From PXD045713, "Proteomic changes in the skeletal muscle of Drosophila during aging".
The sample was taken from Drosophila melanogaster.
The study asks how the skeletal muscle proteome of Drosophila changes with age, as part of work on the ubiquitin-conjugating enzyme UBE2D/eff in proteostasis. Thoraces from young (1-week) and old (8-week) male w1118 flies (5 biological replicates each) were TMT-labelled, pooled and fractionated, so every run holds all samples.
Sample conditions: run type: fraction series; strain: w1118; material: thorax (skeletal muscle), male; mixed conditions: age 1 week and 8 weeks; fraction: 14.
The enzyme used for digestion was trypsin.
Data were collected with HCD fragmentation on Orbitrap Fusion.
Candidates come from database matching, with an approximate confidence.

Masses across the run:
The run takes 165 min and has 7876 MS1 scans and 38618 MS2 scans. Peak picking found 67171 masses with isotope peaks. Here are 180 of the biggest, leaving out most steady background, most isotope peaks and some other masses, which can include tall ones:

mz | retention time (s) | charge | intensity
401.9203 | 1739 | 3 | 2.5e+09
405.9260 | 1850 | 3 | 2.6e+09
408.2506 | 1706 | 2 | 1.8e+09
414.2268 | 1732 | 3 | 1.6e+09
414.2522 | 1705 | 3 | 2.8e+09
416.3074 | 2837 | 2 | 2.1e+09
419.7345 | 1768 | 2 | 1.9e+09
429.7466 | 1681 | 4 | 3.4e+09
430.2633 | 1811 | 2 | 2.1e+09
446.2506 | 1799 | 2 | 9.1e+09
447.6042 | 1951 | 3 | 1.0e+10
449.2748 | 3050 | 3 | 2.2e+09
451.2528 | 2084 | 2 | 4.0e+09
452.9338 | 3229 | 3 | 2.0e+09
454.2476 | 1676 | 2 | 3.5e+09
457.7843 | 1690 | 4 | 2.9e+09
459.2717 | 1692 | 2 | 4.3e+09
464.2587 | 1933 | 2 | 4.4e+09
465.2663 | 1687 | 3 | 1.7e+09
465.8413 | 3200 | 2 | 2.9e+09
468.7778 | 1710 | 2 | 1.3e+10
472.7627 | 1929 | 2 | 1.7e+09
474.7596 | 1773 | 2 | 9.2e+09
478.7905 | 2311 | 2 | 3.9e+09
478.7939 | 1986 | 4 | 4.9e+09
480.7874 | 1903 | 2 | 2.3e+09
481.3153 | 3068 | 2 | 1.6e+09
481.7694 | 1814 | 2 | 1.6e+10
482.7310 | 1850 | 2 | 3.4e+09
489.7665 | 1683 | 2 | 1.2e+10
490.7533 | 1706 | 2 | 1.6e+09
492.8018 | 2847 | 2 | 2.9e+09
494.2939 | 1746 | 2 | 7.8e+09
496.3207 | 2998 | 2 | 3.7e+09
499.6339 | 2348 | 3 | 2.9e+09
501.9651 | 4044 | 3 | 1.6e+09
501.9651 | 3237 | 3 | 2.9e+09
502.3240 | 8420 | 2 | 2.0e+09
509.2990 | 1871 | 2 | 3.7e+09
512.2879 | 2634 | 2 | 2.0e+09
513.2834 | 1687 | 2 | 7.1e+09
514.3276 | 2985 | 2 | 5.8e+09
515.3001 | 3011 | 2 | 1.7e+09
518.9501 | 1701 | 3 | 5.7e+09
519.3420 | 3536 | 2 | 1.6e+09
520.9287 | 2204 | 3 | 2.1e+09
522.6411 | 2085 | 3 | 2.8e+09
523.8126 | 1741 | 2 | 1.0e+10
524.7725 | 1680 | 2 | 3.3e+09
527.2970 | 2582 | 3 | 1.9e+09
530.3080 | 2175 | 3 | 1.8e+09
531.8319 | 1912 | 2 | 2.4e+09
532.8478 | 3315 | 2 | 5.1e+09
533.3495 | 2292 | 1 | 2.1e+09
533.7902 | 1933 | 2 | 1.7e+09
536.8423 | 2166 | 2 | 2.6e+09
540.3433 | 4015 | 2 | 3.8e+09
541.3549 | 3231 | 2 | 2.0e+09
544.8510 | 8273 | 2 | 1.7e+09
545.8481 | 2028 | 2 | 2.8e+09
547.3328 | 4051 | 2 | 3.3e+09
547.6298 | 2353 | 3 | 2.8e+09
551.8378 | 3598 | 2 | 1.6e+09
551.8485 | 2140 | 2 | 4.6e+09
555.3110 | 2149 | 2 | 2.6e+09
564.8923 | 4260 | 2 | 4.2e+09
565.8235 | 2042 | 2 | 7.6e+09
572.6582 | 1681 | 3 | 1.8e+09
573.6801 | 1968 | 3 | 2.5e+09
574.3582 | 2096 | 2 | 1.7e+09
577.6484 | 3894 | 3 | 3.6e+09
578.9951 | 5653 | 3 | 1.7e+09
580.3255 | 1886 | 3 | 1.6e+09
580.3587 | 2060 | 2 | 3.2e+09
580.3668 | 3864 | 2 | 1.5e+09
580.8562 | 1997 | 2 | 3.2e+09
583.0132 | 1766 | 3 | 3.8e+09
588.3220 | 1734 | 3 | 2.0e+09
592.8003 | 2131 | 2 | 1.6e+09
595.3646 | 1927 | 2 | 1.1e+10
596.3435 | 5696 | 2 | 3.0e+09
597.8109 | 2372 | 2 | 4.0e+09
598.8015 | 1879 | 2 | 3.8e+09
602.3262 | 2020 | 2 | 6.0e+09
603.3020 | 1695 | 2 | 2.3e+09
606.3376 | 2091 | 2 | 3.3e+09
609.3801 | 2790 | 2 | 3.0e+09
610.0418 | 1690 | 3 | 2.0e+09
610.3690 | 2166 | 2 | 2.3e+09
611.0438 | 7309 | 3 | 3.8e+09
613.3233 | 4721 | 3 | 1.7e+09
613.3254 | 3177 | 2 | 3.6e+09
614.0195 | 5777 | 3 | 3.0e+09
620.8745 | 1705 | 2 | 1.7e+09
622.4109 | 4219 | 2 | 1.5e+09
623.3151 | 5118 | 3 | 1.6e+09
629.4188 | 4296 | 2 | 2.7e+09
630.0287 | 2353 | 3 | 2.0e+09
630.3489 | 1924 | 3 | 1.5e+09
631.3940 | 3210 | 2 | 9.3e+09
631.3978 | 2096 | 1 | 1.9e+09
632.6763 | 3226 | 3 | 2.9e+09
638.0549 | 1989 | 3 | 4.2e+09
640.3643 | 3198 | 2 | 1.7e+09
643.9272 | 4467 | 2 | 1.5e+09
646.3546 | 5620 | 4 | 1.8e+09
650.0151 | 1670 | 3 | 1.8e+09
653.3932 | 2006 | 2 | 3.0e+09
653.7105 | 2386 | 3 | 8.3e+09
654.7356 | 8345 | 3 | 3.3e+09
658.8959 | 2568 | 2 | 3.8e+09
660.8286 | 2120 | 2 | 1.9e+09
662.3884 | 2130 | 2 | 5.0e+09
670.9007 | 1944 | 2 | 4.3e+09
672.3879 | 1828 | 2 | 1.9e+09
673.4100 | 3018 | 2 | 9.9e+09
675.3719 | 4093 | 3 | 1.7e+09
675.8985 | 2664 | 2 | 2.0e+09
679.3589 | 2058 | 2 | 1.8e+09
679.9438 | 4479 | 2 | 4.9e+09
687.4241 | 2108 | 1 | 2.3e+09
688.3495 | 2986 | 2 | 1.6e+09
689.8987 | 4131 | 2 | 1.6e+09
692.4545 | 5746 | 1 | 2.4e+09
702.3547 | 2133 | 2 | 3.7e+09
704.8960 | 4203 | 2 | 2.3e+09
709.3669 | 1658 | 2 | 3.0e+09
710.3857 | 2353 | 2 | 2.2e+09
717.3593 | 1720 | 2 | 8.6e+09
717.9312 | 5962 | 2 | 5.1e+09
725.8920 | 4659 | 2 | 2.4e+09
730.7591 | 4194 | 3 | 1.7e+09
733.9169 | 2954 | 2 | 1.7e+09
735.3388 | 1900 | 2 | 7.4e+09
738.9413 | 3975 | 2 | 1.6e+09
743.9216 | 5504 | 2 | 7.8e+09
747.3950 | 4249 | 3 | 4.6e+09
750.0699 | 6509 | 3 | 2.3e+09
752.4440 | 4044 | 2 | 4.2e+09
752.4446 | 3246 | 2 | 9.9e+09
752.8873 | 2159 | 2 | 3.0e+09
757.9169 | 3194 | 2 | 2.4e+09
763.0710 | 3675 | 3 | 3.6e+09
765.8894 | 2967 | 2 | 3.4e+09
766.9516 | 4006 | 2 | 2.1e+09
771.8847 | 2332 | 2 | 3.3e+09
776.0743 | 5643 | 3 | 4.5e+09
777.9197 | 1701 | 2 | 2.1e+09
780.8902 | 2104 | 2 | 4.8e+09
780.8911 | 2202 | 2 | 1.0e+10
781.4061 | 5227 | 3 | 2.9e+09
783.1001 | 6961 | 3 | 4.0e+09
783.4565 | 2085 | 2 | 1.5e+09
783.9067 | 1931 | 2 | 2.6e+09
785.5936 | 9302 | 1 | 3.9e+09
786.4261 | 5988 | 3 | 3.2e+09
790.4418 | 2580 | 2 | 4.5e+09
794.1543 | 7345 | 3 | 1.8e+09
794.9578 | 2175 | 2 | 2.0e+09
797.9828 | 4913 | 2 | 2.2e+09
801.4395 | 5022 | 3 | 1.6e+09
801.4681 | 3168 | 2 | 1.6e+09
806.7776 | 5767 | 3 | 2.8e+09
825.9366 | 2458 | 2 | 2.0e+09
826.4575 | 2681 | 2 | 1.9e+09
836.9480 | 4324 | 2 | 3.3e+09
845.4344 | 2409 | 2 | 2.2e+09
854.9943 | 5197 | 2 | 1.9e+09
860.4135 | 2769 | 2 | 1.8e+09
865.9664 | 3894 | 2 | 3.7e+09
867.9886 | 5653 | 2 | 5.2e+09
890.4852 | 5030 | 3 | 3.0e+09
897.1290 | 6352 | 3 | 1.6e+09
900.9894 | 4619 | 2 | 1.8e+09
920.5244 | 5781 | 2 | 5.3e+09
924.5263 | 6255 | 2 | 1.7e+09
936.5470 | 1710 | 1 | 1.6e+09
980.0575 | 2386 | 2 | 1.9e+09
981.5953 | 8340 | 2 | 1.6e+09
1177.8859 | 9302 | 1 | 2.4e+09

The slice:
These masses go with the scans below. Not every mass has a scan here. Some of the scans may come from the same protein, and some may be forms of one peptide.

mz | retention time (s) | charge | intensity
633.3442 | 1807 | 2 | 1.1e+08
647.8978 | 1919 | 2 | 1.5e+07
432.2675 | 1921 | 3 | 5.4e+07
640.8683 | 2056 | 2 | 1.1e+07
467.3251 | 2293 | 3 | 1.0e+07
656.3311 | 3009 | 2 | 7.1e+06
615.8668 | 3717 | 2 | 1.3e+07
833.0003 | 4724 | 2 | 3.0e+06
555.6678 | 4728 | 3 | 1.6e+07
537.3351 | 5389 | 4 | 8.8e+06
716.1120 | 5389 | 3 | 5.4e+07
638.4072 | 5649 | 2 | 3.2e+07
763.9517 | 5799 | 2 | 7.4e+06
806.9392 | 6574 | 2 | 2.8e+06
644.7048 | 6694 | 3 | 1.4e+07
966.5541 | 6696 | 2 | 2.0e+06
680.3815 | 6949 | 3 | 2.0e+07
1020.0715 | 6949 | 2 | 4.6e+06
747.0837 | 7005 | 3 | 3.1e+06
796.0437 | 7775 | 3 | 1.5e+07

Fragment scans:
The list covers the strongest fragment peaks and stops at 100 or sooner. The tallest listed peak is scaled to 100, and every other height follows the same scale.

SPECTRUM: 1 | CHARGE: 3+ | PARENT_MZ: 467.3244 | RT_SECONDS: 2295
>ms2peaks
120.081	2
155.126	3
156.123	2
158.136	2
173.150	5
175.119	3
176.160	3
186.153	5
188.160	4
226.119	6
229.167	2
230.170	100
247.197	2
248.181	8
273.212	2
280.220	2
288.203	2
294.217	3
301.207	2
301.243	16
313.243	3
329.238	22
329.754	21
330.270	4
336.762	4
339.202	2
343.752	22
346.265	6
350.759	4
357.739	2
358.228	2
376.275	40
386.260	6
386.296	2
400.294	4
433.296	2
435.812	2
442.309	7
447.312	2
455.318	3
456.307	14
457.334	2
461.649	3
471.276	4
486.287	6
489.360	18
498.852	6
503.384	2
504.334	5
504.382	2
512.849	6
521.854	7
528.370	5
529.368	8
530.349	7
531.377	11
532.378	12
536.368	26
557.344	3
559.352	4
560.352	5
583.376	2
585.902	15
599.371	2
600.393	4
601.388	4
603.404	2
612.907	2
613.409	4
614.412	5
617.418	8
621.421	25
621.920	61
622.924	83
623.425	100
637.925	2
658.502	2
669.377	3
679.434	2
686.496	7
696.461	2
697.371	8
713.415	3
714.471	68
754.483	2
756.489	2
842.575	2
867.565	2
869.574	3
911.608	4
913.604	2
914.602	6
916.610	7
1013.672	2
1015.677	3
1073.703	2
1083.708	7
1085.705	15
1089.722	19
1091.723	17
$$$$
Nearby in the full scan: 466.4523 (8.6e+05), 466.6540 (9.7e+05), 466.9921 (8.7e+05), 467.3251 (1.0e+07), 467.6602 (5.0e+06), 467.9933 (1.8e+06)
Possible identities:
  (+229.16)-IK(+229.16)VAGPK(+229.16) (90%)
Peak labels:
230.170  intact tag
350.759  b2++
376.275  y1+
400.294  b3++
435.812  b4++
455.318  b5-H2O++
461.649  parent-NH3+++
504.334  b6-NH3++
512.849  b6++
530.349  y3+
583.376  y4-H2O+
601.388  y4+

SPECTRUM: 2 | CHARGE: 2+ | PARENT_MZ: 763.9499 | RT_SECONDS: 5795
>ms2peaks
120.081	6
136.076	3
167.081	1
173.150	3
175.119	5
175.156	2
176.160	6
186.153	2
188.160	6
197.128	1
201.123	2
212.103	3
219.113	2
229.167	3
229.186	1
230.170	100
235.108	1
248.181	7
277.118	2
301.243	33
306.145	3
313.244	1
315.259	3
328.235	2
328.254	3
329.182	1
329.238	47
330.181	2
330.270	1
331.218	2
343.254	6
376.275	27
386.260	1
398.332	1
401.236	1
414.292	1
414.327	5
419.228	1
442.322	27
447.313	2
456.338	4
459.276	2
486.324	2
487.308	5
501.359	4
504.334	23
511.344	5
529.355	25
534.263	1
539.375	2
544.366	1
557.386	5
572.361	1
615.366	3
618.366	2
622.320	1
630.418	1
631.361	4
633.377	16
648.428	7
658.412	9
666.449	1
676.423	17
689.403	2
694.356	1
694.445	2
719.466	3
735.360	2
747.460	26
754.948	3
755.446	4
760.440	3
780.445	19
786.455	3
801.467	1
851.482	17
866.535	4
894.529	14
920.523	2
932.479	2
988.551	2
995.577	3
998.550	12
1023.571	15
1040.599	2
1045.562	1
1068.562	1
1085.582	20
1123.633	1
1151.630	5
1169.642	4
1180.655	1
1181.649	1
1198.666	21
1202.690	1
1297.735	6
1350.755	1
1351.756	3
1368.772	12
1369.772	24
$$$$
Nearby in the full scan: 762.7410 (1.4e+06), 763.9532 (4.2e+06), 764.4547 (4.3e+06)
Possible identities:
  (+229.16)-VLSFAFEQK(+229.16) (99%)
Peak labels:
120.081  imm. F
201.123  internal-LS
219.113  internal-FA
230.170  intact tag
235.108  internal-SF
277.118  internal-FE
301.243  a1+
306.145  internal-SFA
329.238  b1+
376.275  y1+
414.327  a2+
419.228  internal-LSFA
442.322  b2+
486.324  y2-H2O+
487.308  y2-NH3+
501.359  a3+
504.334  y2+
511.344  b3-H2O+
529.355  b3+
615.366  y3-H2O+
633.377  y3+
648.428  a4+
658.412  b4-H2O+
676.423  b4+
719.466  a5+
747.460  b5+
754.948  parent-H2O++
755.446  parent-NH3++
780.445  y4+
851.482  y5+
866.535  a6+
894.529  b6+
995.577  a7+
998.550  y6+
1023.571  b7+
1068.562  y7-NH3+
1085.582  y7+
1123.633  a8+
1151.630  b8+
1180.655  y8-H2O+
1181.649  y8-NH3+
1198.666  y8+

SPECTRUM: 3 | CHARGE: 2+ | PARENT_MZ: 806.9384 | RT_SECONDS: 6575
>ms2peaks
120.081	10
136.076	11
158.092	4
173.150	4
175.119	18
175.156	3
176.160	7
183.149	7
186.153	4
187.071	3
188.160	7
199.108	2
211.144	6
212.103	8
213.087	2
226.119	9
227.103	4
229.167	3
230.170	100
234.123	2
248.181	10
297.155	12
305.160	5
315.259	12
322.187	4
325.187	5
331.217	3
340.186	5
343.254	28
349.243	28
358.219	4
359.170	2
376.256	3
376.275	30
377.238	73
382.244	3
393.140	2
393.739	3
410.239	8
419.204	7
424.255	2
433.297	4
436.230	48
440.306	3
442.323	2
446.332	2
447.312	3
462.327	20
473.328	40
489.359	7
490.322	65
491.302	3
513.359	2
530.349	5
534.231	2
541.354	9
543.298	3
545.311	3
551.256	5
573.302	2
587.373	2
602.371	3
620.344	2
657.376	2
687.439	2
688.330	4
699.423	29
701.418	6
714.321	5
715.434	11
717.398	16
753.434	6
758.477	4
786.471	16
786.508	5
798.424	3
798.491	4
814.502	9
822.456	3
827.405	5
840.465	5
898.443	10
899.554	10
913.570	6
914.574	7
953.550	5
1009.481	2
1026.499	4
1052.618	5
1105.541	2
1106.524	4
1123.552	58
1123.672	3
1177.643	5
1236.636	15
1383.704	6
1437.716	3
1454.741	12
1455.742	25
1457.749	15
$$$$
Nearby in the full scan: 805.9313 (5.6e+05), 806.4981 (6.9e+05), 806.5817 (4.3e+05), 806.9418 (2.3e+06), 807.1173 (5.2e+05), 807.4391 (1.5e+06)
Possible identities:
  (+229.16)-FLPQALYDNFR (99%)
Peak labels:
120.081  imm. F
136.076  imm. Y
158.092  y1-NH3+
175.119  y1+
183.149  internal-LP-CO
211.144  internal-LP
226.119  internal-PQ
230.170  intact tag
297.155  internal-PQA
305.160  y2-NH3+
322.187  y2+
349.243  a1+
377.238  b1+
393.140  internal-YDN
410.239  internal-LPQA
419.204  y3-NH3+
436.230  y3+
462.327  a2+
490.322  b2+
534.231  y4-NH3+
551.256  y4+
573.302  internal-PQALY
587.373  b3+
687.439  a4+
688.330  internal-PQALYD
714.321  y5+
715.434  b4+
758.477  a5+
786.471  b5+
798.424  parent-NH3++
827.405  y6+
898.443  y7+
899.554  b6+
1009.481  y8-NH3+
1026.499  y8+
1105.541  y9-H2O+
1106.524  y9-NH3+
1123.552  y9+
1177.643  b8+
1236.636  y10+

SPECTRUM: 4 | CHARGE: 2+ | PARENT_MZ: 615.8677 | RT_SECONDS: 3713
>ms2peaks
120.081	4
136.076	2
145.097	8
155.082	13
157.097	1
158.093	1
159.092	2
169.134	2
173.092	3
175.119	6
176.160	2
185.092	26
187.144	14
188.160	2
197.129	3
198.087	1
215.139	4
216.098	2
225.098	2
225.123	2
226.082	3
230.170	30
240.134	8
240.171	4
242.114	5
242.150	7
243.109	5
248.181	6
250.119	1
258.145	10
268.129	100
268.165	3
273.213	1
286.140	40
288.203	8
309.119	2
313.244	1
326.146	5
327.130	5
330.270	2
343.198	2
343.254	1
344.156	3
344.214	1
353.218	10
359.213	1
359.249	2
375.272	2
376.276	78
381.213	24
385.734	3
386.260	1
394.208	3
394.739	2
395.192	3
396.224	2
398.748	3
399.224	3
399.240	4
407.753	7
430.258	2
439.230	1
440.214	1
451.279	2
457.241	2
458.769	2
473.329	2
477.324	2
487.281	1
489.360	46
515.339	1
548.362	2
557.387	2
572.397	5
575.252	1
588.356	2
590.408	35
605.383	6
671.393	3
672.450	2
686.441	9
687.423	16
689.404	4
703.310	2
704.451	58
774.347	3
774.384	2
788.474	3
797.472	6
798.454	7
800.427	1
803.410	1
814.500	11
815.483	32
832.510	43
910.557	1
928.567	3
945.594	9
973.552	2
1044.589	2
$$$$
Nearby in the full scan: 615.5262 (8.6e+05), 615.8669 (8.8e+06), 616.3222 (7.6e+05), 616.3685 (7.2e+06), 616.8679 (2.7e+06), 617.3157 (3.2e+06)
Possible identities:
  (+42.01)-AATIQNTLK(+229.16) (99%)
Peak labels:
145.097  internal-AT-CO
155.082  internal-AT-H2O
157.097  a2+
173.092  internal-AT
185.092  b2+
187.144  internal-TI-CO
197.129  internal-TI-H2O
198.087  internal-NT-H2O
215.139  internal-TI
216.098  internal-NT
230.170  intact tag
242.150  internal-IQ
243.109  internal-QN
258.145  a3+
268.129  b3-H2O+
286.140  b3+
326.146  internal-QNT-H2O
343.198  internal-TIQ
344.156  internal-QNT
344.214  y4-NH3++
359.249  y1-NH3+
376.276  y1+
381.213  b4-H2O+
399.224  b4+
407.753  y5-H2O++
457.241  internal-TIQN
489.360  y2+
572.397  y3-H2O+
590.408  y3+
686.441  y4-H2O+
687.423  y4-NH3+
704.451  y4+
814.500  y5-H2O+
815.483  y5-NH3+
832.510  y5+
928.567  y6-NH3+
945.594  y6+

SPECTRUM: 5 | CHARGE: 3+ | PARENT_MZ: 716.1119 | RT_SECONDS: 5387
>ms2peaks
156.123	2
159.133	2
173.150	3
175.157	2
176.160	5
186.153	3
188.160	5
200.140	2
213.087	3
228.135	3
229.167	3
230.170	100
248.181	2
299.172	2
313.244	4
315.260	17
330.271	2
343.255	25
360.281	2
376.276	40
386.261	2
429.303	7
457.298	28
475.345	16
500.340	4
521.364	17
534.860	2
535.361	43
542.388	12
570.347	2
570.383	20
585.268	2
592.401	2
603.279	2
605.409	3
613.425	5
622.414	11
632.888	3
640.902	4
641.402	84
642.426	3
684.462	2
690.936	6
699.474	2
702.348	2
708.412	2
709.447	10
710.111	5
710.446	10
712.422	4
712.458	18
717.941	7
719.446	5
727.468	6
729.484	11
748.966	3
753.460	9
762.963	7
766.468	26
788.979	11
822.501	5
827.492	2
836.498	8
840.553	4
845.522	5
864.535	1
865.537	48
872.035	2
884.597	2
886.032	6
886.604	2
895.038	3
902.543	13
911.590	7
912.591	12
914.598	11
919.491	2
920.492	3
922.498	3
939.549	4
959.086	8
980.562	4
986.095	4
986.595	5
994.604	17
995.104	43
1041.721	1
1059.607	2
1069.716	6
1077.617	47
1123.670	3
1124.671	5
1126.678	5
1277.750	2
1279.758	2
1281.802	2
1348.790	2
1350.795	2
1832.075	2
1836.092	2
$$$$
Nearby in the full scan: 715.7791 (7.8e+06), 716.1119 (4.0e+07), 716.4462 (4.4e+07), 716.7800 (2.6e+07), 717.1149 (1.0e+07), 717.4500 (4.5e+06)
Possible identities:
  (+229.16)-LNLAAK(+229.16)PDVGSFVK(+229.16) (99%)
Peak labels:
200.140  internal-NL-CO
213.087  internal-PD
228.135  internal-NL
230.170  intact tag
299.172  internal-NLA
315.260  a1+
343.255  b1+
376.276  y1+
429.303  a2+
457.298  b2+
475.345  y2+
500.340  internal-AAK(+229.16)
535.361  b6++
542.388  a3+
570.347  internal-K(+229.16)PD
570.383  b3+
603.279  internal-PDVGSF
613.425  internal-LAAK(+229.16)
622.414  y3+
632.888  b8-NH3++
641.402  b8++
684.462  a5+
690.936  b9++
709.447  y4+
710.111  parent-H2O+++
710.446  parent-H2O+++ iso1
712.458  b5+
717.941  y9++
719.446  b10++
753.460  y10++
762.963  b11++
766.468  y5+
788.979  y11++
827.492  b12-H2O++
836.498  b12++
845.522  y12++
865.537  y6+
886.032  b13++
902.543  y13++
980.562  y7+
1041.721  a6+
1059.607  y8-H2O+
1069.716  b6+
1077.617  y8+
1281.802  b8+

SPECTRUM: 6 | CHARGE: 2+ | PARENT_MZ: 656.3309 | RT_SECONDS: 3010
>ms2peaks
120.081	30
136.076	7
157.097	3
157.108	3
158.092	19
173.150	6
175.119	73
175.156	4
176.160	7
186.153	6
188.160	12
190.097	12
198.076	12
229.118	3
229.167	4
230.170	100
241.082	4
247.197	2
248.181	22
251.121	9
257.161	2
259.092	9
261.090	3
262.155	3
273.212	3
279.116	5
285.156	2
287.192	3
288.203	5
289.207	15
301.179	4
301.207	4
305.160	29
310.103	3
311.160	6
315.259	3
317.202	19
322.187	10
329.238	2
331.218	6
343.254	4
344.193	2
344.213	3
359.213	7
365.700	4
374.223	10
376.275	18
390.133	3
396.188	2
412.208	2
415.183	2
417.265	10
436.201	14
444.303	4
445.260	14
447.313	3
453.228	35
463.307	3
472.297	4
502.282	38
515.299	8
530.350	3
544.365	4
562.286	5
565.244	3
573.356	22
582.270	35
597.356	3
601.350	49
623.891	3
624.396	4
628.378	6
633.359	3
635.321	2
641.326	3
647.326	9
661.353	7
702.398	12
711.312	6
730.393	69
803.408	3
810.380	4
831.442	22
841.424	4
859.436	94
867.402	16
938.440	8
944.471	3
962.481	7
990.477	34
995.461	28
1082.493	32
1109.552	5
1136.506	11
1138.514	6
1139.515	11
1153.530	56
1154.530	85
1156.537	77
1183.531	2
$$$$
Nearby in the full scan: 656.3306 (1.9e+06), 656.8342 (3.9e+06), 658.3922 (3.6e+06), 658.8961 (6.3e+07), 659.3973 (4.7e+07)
Possible identities:
  (+229.16)-SGAGVEEMFR (99%)
Peak labels:
120.081  imm. F
157.097  internal-GV
157.108  y1-H2O+
158.092  y1-NH3+
175.119  y1+
229.118  internal-VE
230.170  intact tag
241.082  internal-EE-H2O
251.121  internal-MF-CO
259.092  internal-EE
261.090  internal-EM
279.116  internal-MF
285.156  internal-GAGV
289.207  a1+
305.160  y2-NH3+
317.202  b1+
322.187  y2+
374.223  b2+
390.133  internal-EEM
415.183  internal-GVEE
417.265  a3+
436.201  y3-NH3+
445.260  b3+
453.228  y3+
502.282  b4+
565.244  y4-NH3+
573.356  a5+
582.270  y4+
601.350  b5+
647.326  parent-H2O++
702.398  a6+
711.312  y5+
730.393  b6+
810.380  y6+
831.442  a7+
841.424  b7-H2O+
859.436  b7+
867.402  y7+
938.440  y8+
962.481  a8+
990.477  b8+
995.461  y9+

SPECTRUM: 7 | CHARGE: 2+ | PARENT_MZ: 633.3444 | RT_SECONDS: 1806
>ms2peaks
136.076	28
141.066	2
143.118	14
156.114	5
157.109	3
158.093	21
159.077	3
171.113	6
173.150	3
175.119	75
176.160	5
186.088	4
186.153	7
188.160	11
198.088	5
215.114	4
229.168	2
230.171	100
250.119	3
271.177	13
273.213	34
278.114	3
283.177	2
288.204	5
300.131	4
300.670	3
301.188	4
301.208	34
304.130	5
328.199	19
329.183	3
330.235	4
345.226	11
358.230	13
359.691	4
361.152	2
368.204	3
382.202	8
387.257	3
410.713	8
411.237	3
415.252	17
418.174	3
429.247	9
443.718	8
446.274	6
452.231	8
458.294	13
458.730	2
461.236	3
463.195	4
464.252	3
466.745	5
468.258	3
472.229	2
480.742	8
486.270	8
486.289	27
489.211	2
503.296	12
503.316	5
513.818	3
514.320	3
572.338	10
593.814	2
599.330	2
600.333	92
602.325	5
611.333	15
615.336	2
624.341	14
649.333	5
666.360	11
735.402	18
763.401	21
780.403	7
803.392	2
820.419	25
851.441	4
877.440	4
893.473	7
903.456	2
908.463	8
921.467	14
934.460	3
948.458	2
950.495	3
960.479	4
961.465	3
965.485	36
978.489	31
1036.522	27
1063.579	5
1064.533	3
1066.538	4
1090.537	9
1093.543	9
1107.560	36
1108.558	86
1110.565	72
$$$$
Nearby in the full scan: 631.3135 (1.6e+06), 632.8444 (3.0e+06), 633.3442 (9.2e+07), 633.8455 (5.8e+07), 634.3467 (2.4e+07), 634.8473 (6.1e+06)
Possible identities:
  (+229.16)-AGGANYGTGIR (99%)
Peak labels:
136.076  imm. Y
141.066  internal-GT-H2O
143.118  internal-GI-CO
157.109  y1-H2O+
158.093  y1-NH3+
159.077  internal-GT
171.113  internal-GI
175.119  y1+
186.088  internal-AN
230.171  intact tag
250.119  internal-NY-CO
271.177  y2-NH3+
273.213  a1+
278.114  internal-NY
288.204  y2+
300.131  internal-GGAN
301.208  b1+
328.199  y3-NH3+
329.183  internal-GTGI
330.235  a2+
345.226  y3+
358.230  b2+
387.257  a3+
415.252  b3+
429.247  y4-NH3+
446.274  y4+
458.294  a4+
486.270  y5-NH3+
486.289  b4+
503.296  y5+
572.338  a5+
600.333  b5+
624.341  parent-H2O++
649.333  y6-NH3+
666.360  y6+
735.402  a6+
763.401  b6+
780.403  y7+
803.392  b7-NH3+
820.419  b7+
851.441  y8+
893.473  a8+
903.456  b8-H2O+
908.463  y9+
921.467  b8+
948.458  y10-NH3+
950.495  a9+
960.479  b9-H2O+
961.465  b9-NH3+
965.485  y10+
978.489  b9+

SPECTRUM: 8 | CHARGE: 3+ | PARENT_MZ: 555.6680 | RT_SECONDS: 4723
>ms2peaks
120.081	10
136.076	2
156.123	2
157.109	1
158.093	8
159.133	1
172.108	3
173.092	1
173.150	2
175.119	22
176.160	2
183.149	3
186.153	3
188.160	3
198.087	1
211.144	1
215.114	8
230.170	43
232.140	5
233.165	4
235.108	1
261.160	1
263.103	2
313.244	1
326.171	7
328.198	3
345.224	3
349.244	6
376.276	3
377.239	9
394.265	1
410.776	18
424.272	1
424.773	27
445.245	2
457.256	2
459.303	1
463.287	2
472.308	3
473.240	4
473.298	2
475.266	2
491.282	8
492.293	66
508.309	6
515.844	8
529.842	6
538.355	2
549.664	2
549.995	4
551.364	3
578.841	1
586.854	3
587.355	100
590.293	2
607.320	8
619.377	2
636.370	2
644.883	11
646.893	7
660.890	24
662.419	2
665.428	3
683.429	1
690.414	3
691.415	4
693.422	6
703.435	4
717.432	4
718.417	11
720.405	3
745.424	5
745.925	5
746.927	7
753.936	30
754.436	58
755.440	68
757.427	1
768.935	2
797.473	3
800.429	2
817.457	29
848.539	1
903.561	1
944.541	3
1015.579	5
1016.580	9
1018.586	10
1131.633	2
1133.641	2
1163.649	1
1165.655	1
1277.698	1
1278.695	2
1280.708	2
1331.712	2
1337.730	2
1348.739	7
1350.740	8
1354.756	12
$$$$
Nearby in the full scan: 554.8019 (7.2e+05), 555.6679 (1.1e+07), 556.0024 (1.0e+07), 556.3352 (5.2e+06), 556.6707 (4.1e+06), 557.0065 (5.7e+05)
Possible identities:
  (+229.16)-FNK(+229.16)PIDFIGR (99%)
Peak labels:
120.081  imm. F
157.109  y1-H2O+
158.093  y1-NH3+
175.119  y1+
183.149  internal-PI-CO
211.144  internal-PI
215.114  y2-NH3+
230.170  intact tag
232.140  y2+
233.165  internal-FI-CO
235.108  internal-DF-CO
261.160  internal-FI
263.103  internal-DF
326.171  internal-PID
328.198  y3-NH3+
345.224  y3+
349.244  a1+
377.239  b1+
424.773  b3++
463.287  a2+
472.308  internal-NK(+229.16)
473.240  internal-PIDF
473.298  b4++
475.266  y4-NH3+
491.282  b2+
492.293  y4+
529.842  b5++
549.664  parent-H2O+++
549.995  parent-NH3+++
578.841  b6-NH3++
587.355  b6++
590.293  y5-NH3+
607.320  y5+
636.370  y9-NH3++
644.883  y9++
660.890  b7++
683.429  internal-K(+229.16)PID
717.432  b8++
720.405  y6+
800.429  y7-NH3+
817.457  y7+
848.539  b3+

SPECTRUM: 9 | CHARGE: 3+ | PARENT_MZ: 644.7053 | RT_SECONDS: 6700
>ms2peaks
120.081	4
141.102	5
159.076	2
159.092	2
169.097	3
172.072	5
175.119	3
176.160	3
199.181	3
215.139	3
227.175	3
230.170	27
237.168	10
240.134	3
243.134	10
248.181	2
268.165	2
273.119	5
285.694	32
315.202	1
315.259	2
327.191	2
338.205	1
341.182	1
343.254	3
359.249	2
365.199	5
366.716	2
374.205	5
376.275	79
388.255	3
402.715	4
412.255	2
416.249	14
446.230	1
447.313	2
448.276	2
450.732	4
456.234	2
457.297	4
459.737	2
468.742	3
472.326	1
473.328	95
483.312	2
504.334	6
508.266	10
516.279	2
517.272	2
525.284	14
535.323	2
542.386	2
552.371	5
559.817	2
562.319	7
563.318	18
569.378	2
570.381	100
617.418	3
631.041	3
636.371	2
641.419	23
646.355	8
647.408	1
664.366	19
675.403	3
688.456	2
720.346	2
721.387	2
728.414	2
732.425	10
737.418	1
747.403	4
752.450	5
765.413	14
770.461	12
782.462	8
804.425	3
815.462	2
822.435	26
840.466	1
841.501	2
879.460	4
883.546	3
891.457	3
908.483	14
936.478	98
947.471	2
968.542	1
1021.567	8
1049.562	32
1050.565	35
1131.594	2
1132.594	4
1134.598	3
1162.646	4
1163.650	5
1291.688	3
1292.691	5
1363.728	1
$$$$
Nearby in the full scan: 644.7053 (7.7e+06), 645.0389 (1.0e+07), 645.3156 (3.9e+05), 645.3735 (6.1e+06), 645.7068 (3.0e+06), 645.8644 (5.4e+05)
Possible identities:
  (+229.16)-WFTTGNLLEAPPK(+229.16) (99%)
Peak labels:
120.081  imm. F
141.102  internal-AP-CO
159.076  internal-TG
159.092  imm. W
169.097  internal-AP
172.072  internal-GN
199.181  internal-LL-CO
215.139  internal-LE-CO
227.175  internal-LL
230.170  intact tag
237.168  y2++
243.134  internal-LE
273.119  internal-TGN
285.694  y3++
359.249  y1-NH3+
376.275  y1+
388.255  a1+
416.249  b1+
473.328  y2+
535.323  a2+
552.371  y3-H2O+
563.318  b2+
570.381  y3+
636.371  a3+
641.419  y4+
646.355  b3-H2O+
664.366  b3+
737.418  a4+
747.403  b4-H2O+
752.450  y5-H2O+
765.413  b4+
770.461  y5+
804.425  b5-H2O+
822.435  b5+
883.546  y6+
908.483  a6+
936.478  b6+
1021.567  a7+
1049.562  b7+
1050.565  b7+ iso1
1162.646  b8+
1163.650  b8+ iso1
1291.688  b9+
Likely interfering peptide: (+229.16)-LNIPDWFR, charge 2, m/z 645.36; its peaks: y1+ 175.119, b2+ 457.297, y3+ 508.266, y5+ 720.346, b5+ 782.462, y7+ 947.471, b6+ 968.542

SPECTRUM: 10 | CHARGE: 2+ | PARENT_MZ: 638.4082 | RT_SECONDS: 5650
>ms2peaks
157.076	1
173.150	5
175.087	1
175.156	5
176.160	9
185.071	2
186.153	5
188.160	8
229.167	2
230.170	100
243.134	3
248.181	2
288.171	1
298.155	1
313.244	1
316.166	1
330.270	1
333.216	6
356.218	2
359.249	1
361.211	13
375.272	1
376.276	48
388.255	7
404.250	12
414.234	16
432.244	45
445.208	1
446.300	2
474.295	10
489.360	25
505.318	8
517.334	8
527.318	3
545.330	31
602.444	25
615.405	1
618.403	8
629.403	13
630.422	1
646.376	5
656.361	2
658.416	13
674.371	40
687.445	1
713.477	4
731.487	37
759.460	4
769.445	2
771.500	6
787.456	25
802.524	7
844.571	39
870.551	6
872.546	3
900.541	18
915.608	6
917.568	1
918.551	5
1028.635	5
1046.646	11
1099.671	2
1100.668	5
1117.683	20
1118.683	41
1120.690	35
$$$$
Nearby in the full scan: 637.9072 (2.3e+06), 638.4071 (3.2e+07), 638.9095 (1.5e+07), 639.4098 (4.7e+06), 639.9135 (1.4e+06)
Possible identities:
  (+229.16)-MALLELK(+229.16) (99%)
Peak labels:
230.170  intact tag
243.134  internal-LE
333.216  a1+
356.218  internal-LLE
359.249  y1-NH3+
361.211  b1+
376.276  y1+
404.250  a2+
414.234  b2-H2O+
432.244  b2+
489.360  y2+
517.334  a3+
527.318  b3-H2O+
545.330  b3+
618.403  y3+
629.403  parent-H2O++
630.422  a4+
658.416  b4+
713.477  y4-H2O+
731.487  y4+
759.460  a5+
769.445  b5-H2O+
787.456  b5+
844.571  y5+
872.546  a6+
900.541  b6+
915.608  y6+

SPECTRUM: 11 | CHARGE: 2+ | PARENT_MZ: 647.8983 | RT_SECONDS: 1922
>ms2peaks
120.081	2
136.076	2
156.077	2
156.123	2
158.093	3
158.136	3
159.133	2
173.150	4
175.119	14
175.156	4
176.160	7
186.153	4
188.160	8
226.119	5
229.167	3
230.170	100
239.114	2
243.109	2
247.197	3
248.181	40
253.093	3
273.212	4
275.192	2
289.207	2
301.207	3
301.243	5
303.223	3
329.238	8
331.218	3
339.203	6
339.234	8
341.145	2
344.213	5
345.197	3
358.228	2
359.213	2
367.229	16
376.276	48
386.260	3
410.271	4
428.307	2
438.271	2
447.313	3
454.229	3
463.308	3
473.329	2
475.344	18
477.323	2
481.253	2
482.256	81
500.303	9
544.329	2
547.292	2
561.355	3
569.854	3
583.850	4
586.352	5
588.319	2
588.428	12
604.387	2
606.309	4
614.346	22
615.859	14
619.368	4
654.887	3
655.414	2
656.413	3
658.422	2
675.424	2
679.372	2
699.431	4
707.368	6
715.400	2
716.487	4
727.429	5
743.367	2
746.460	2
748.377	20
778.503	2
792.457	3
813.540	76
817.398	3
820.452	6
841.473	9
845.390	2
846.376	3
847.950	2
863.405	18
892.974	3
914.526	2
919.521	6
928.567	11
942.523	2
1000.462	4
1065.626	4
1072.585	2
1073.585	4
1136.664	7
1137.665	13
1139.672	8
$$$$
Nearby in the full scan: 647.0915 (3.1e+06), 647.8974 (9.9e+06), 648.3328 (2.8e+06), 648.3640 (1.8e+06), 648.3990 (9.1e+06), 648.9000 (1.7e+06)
Possible identities:
  (+229.16)-HDPQLVK(+229.16) (99%)
Peak labels:
230.170  intact tag
339.203  internal-PQL
339.234  a1+
341.145  internal-DPQ
367.229  b1+
376.276  y1+
438.271  internal-PQLV
454.229  internal-DPQL
475.344  y2+
482.256  b2+
588.428  y3+
679.372  a4+
707.368  b4+
716.487  y4+
792.457  a5+
813.540  y5+
820.452  b5+
919.521  b6+
928.567  y6+

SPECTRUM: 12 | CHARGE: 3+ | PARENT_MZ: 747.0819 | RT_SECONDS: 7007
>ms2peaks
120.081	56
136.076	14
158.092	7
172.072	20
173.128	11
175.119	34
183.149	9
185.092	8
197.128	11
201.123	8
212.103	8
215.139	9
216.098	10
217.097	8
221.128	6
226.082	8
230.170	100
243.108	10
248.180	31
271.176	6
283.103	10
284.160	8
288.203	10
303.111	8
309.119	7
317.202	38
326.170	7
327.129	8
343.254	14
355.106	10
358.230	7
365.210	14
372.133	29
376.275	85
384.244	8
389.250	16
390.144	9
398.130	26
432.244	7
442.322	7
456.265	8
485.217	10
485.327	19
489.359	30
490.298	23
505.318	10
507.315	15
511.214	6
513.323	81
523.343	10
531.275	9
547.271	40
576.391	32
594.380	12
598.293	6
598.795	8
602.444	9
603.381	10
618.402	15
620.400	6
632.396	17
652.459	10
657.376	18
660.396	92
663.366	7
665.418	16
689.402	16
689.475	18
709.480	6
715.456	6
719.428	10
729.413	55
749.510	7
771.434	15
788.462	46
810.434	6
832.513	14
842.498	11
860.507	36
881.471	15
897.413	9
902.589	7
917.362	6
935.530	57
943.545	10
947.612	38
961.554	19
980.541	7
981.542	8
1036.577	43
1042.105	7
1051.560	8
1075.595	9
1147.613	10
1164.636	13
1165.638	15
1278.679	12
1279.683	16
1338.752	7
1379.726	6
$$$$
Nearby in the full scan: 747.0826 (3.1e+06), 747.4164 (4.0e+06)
Possible identities:
  (+229.16)-SPVFSLTNQTFQGLTTIR (99%)
Peak labels:
120.081  imm. F
158.092  y1-NH3+
173.128  internal-SL-CO
175.119  y1+
197.128  internal-PV
201.123  internal-SL
215.139  internal-LT
216.098  internal-TN
230.170  intact tag
243.108  internal-NQ
271.176  y2-NH3+
288.203  y2+
317.202  b1+
389.250  y3+
485.327  a3+
490.298  y4+
513.323  b3+
603.381  y5+
632.396  a4+
660.396  b4+
729.413  b5-H2O+
771.434  y7-NH3+
788.462  y7+
832.513  a6+
842.498  b6-H2O+
860.507  b6+
935.530  y8+
943.545  b7-H2O+
961.554  b7+
1036.577  y9+
1075.595  b8+
1147.613  y10-NH3+
1164.636  y10+
1165.638  y10+ iso1
1278.679  y11+
1279.683  y11+ iso1
1379.726  y12+

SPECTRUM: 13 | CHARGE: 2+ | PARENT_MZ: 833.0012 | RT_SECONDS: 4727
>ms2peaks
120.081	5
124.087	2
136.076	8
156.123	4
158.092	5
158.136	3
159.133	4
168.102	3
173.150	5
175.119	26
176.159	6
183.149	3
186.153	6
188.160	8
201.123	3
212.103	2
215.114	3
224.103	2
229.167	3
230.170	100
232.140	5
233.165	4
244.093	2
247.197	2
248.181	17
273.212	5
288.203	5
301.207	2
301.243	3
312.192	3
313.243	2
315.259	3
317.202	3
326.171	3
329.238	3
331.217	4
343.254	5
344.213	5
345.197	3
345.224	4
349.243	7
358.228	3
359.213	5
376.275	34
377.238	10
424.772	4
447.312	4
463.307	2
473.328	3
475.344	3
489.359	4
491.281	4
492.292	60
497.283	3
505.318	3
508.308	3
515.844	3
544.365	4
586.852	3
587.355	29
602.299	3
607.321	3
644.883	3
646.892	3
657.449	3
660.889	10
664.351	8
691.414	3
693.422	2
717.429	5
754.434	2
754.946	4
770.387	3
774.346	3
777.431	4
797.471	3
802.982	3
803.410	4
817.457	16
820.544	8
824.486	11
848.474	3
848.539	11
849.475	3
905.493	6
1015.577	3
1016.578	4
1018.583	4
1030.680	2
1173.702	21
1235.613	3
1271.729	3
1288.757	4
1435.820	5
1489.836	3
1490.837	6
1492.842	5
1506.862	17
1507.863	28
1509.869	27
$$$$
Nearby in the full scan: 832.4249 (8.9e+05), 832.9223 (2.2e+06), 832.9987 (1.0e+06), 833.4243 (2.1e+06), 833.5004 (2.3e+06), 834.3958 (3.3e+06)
The same neutral mass as scan 8, at another charge and at about the same time. Shared peaks include that scan's b8++, y1+, y2+, y3+, y4+, y5+, y7+ and y9++.
Possible identities:
  (+229.16)-FNK(+229.16)PIDFIGR (99%)
Peak labels:
120.081  imm. F
158.092  y1-NH3+
175.119  y1+
215.114  y2-NH3+
230.170  intact tag
232.140  y2+
326.171  internal-PID
345.224  y3+
349.243  a1+
377.238  b1+
491.281  b2+
492.292  y4+
587.355  b6++
607.321  y5+
644.883  y9++
660.889  b7++
717.429  b8++
817.457  y7+
820.544  a3+
824.486  parent-NH3++
848.539  b3+
1173.702  b6+
1271.729  y9-NH3+
1288.757  y9+

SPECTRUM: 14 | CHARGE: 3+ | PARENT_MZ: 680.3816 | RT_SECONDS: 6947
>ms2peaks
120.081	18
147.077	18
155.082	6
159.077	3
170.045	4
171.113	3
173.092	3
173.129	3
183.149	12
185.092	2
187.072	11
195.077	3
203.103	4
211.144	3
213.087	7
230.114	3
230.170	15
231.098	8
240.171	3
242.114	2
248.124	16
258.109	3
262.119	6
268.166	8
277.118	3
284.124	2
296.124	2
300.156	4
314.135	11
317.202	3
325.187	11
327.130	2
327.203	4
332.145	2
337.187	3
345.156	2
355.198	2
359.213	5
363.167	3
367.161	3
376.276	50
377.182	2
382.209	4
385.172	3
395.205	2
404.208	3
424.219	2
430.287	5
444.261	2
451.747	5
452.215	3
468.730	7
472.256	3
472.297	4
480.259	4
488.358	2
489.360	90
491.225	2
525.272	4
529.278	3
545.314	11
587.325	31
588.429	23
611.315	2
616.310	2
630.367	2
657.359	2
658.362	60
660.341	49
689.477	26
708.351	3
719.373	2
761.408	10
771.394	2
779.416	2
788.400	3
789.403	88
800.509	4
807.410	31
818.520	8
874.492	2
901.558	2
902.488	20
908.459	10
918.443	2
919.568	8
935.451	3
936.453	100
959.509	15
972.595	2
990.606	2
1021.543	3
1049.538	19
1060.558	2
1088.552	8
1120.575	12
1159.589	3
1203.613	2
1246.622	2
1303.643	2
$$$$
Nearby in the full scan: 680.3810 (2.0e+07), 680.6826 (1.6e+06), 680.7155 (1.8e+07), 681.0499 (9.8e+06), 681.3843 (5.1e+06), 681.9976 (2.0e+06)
Possible identities:
  (+229.16)-SIDDFELATETVLK(+229.16) (99%)
Peak labels:
120.081  imm. F
155.082  internal-AT-H2O
173.092  internal-AT
203.103  internal-TE-CO
213.087  internal-TE-H2O
230.170  intact tag
231.098  internal-TE
277.118  internal-FE
314.135  internal-TET-H2O
317.202  b1+
332.145  internal-TET
376.276  y1+
430.287  b2+
489.360  y2+
545.314  b3+
588.429  y3+
660.341  b4+
689.477  y4+
779.416  a5+
789.403  b5-H2O+
800.509  y5-H2O+
807.410  b5+
818.520  y5+
901.558  y6-H2O+
908.459  a6+
918.443  b6-H2O+
919.568  y6+
936.453  b6+
972.595  y7-H2O+
990.606  y7+
1021.543  a7+
1049.538  b7+
1120.575  b8+
1203.613  b9-H2O+

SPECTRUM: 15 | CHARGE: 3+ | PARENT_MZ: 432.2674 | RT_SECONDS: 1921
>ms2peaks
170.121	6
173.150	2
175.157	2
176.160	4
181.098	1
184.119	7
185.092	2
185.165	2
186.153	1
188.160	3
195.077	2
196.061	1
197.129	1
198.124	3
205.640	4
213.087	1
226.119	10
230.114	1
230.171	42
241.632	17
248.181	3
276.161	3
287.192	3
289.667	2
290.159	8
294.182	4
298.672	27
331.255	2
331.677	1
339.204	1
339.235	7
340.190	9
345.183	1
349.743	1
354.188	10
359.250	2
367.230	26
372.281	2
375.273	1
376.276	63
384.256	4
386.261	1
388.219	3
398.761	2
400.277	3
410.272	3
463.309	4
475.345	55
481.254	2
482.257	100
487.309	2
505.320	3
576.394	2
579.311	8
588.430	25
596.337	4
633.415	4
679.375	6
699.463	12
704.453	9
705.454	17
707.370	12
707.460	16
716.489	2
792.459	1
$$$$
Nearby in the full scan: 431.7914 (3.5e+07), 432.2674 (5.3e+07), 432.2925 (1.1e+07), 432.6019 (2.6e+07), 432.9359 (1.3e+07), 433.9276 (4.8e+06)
The same neutral mass as scan 11, at another charge and at about the same time. Recurring here: that scan's b1+, b2+, b4+, y1+, y2+, y3+ and y4+.
Possible identities:
  (+229.16)-HDPQLVK(+229.16) (99%)
Peak labels:
184.119  b1++
185.092  internal-DP-CO
198.124  internal-PQ-CO
213.087  internal-DP
226.119  internal-PQ
230.171  intact tag
241.632  b2++
290.159  b3++
339.204  internal-PQL
339.235  a1+
345.183  b4-H2O++
354.188  b4++
359.250  y1-NH3+
367.230  b1+
376.276  y1+
398.761  y5-NH3++
475.345  y2+
482.257  b2+
579.311  b3+
588.430  y3+
679.375  a4+
699.463  y4-NH3+
707.370  b4+
716.489  y4+

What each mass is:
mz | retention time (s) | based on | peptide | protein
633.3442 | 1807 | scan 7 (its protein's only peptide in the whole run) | (+229.16)-AGGANYGTGIR | Coactosin-like protein (Q8MQZ6) (rests on one peptide)
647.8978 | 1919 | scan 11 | (+229.16)-HDPQLVK(+229.16) | msps
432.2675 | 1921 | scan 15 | (+229.16)-HDPQLVK(+229.16) | msps
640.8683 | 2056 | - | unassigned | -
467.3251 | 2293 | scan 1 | (+229.16)-IK(+229.16)VAGPK(+229.16) | msps
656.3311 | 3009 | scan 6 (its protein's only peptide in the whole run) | (+229.16)-SGAGVEEMFR | RabX6 (rests on one peptide)
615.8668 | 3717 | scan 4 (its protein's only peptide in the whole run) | (+42.01)-AATIQNTLK(+229.16) | 5-formyltetrahydrofolate cyclo-ligase (H9XQB1) (rests on one peptide)
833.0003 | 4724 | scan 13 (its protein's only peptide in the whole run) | (+229.16)-FNK(+229.16)PIDFIGR | Pdpr (rests on one peptide)
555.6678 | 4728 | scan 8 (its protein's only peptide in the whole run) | (+229.16)-FNK(+229.16)PIDFIGR | Pdpr (rests on one peptide)
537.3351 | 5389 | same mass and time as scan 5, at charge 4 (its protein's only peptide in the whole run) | (+229.16)-LNLAAK(+229.16)PDVGSFVK(+229.16) | Mtp (rests on one peptide)
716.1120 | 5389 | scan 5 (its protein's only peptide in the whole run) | (+229.16)-LNLAAK(+229.16)PDVGSFVK(+229.16) | Mtp (rests on one peptide)
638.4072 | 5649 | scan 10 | (+229.16)-MALLELK(+229.16) | rictor
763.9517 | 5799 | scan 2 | (+229.16)-VLSFAFEQK(+229.16) | msps
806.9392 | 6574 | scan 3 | (+229.16)-FLPQALYDNFR | rictor
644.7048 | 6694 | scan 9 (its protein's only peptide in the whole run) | (+229.16)-WFTTGNLLEAPPK(+229.16) | IP04230p (Q4V4P1) (rests on one peptide)
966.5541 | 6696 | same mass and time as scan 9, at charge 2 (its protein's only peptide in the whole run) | (+229.16)-WFTTGNLLEAPPK(+229.16) | IP04230p (Q4V4P1) (rests on one peptide)
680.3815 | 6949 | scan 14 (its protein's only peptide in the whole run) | (+229.16)-SIDDFELATETVLK(+229.16) | Ufl1 (rests on one peptide)
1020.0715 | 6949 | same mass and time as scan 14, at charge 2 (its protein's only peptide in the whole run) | (+229.16)-SIDDFELATETVLK(+229.16) | Ufl1 (rests on one peptide)
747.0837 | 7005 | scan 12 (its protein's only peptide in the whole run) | (+229.16)-SPVFSLTNQTFQGLTTIR | rdog (rests on one peptide)
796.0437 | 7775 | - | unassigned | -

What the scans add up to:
- Scans 1, 2, 11 and 15: 3 peptides of Protein mini spindles (msps, Q9VEZ3). These scans cover residues 501-507, 714-722 and 1597-1603 of its 2042 residues.
- Scans 3 and 10: 2 peptides of SD16537p (rictor, Q7YU91). These scans cover residues 573-583 and 1582-1588 of its 1936 residues.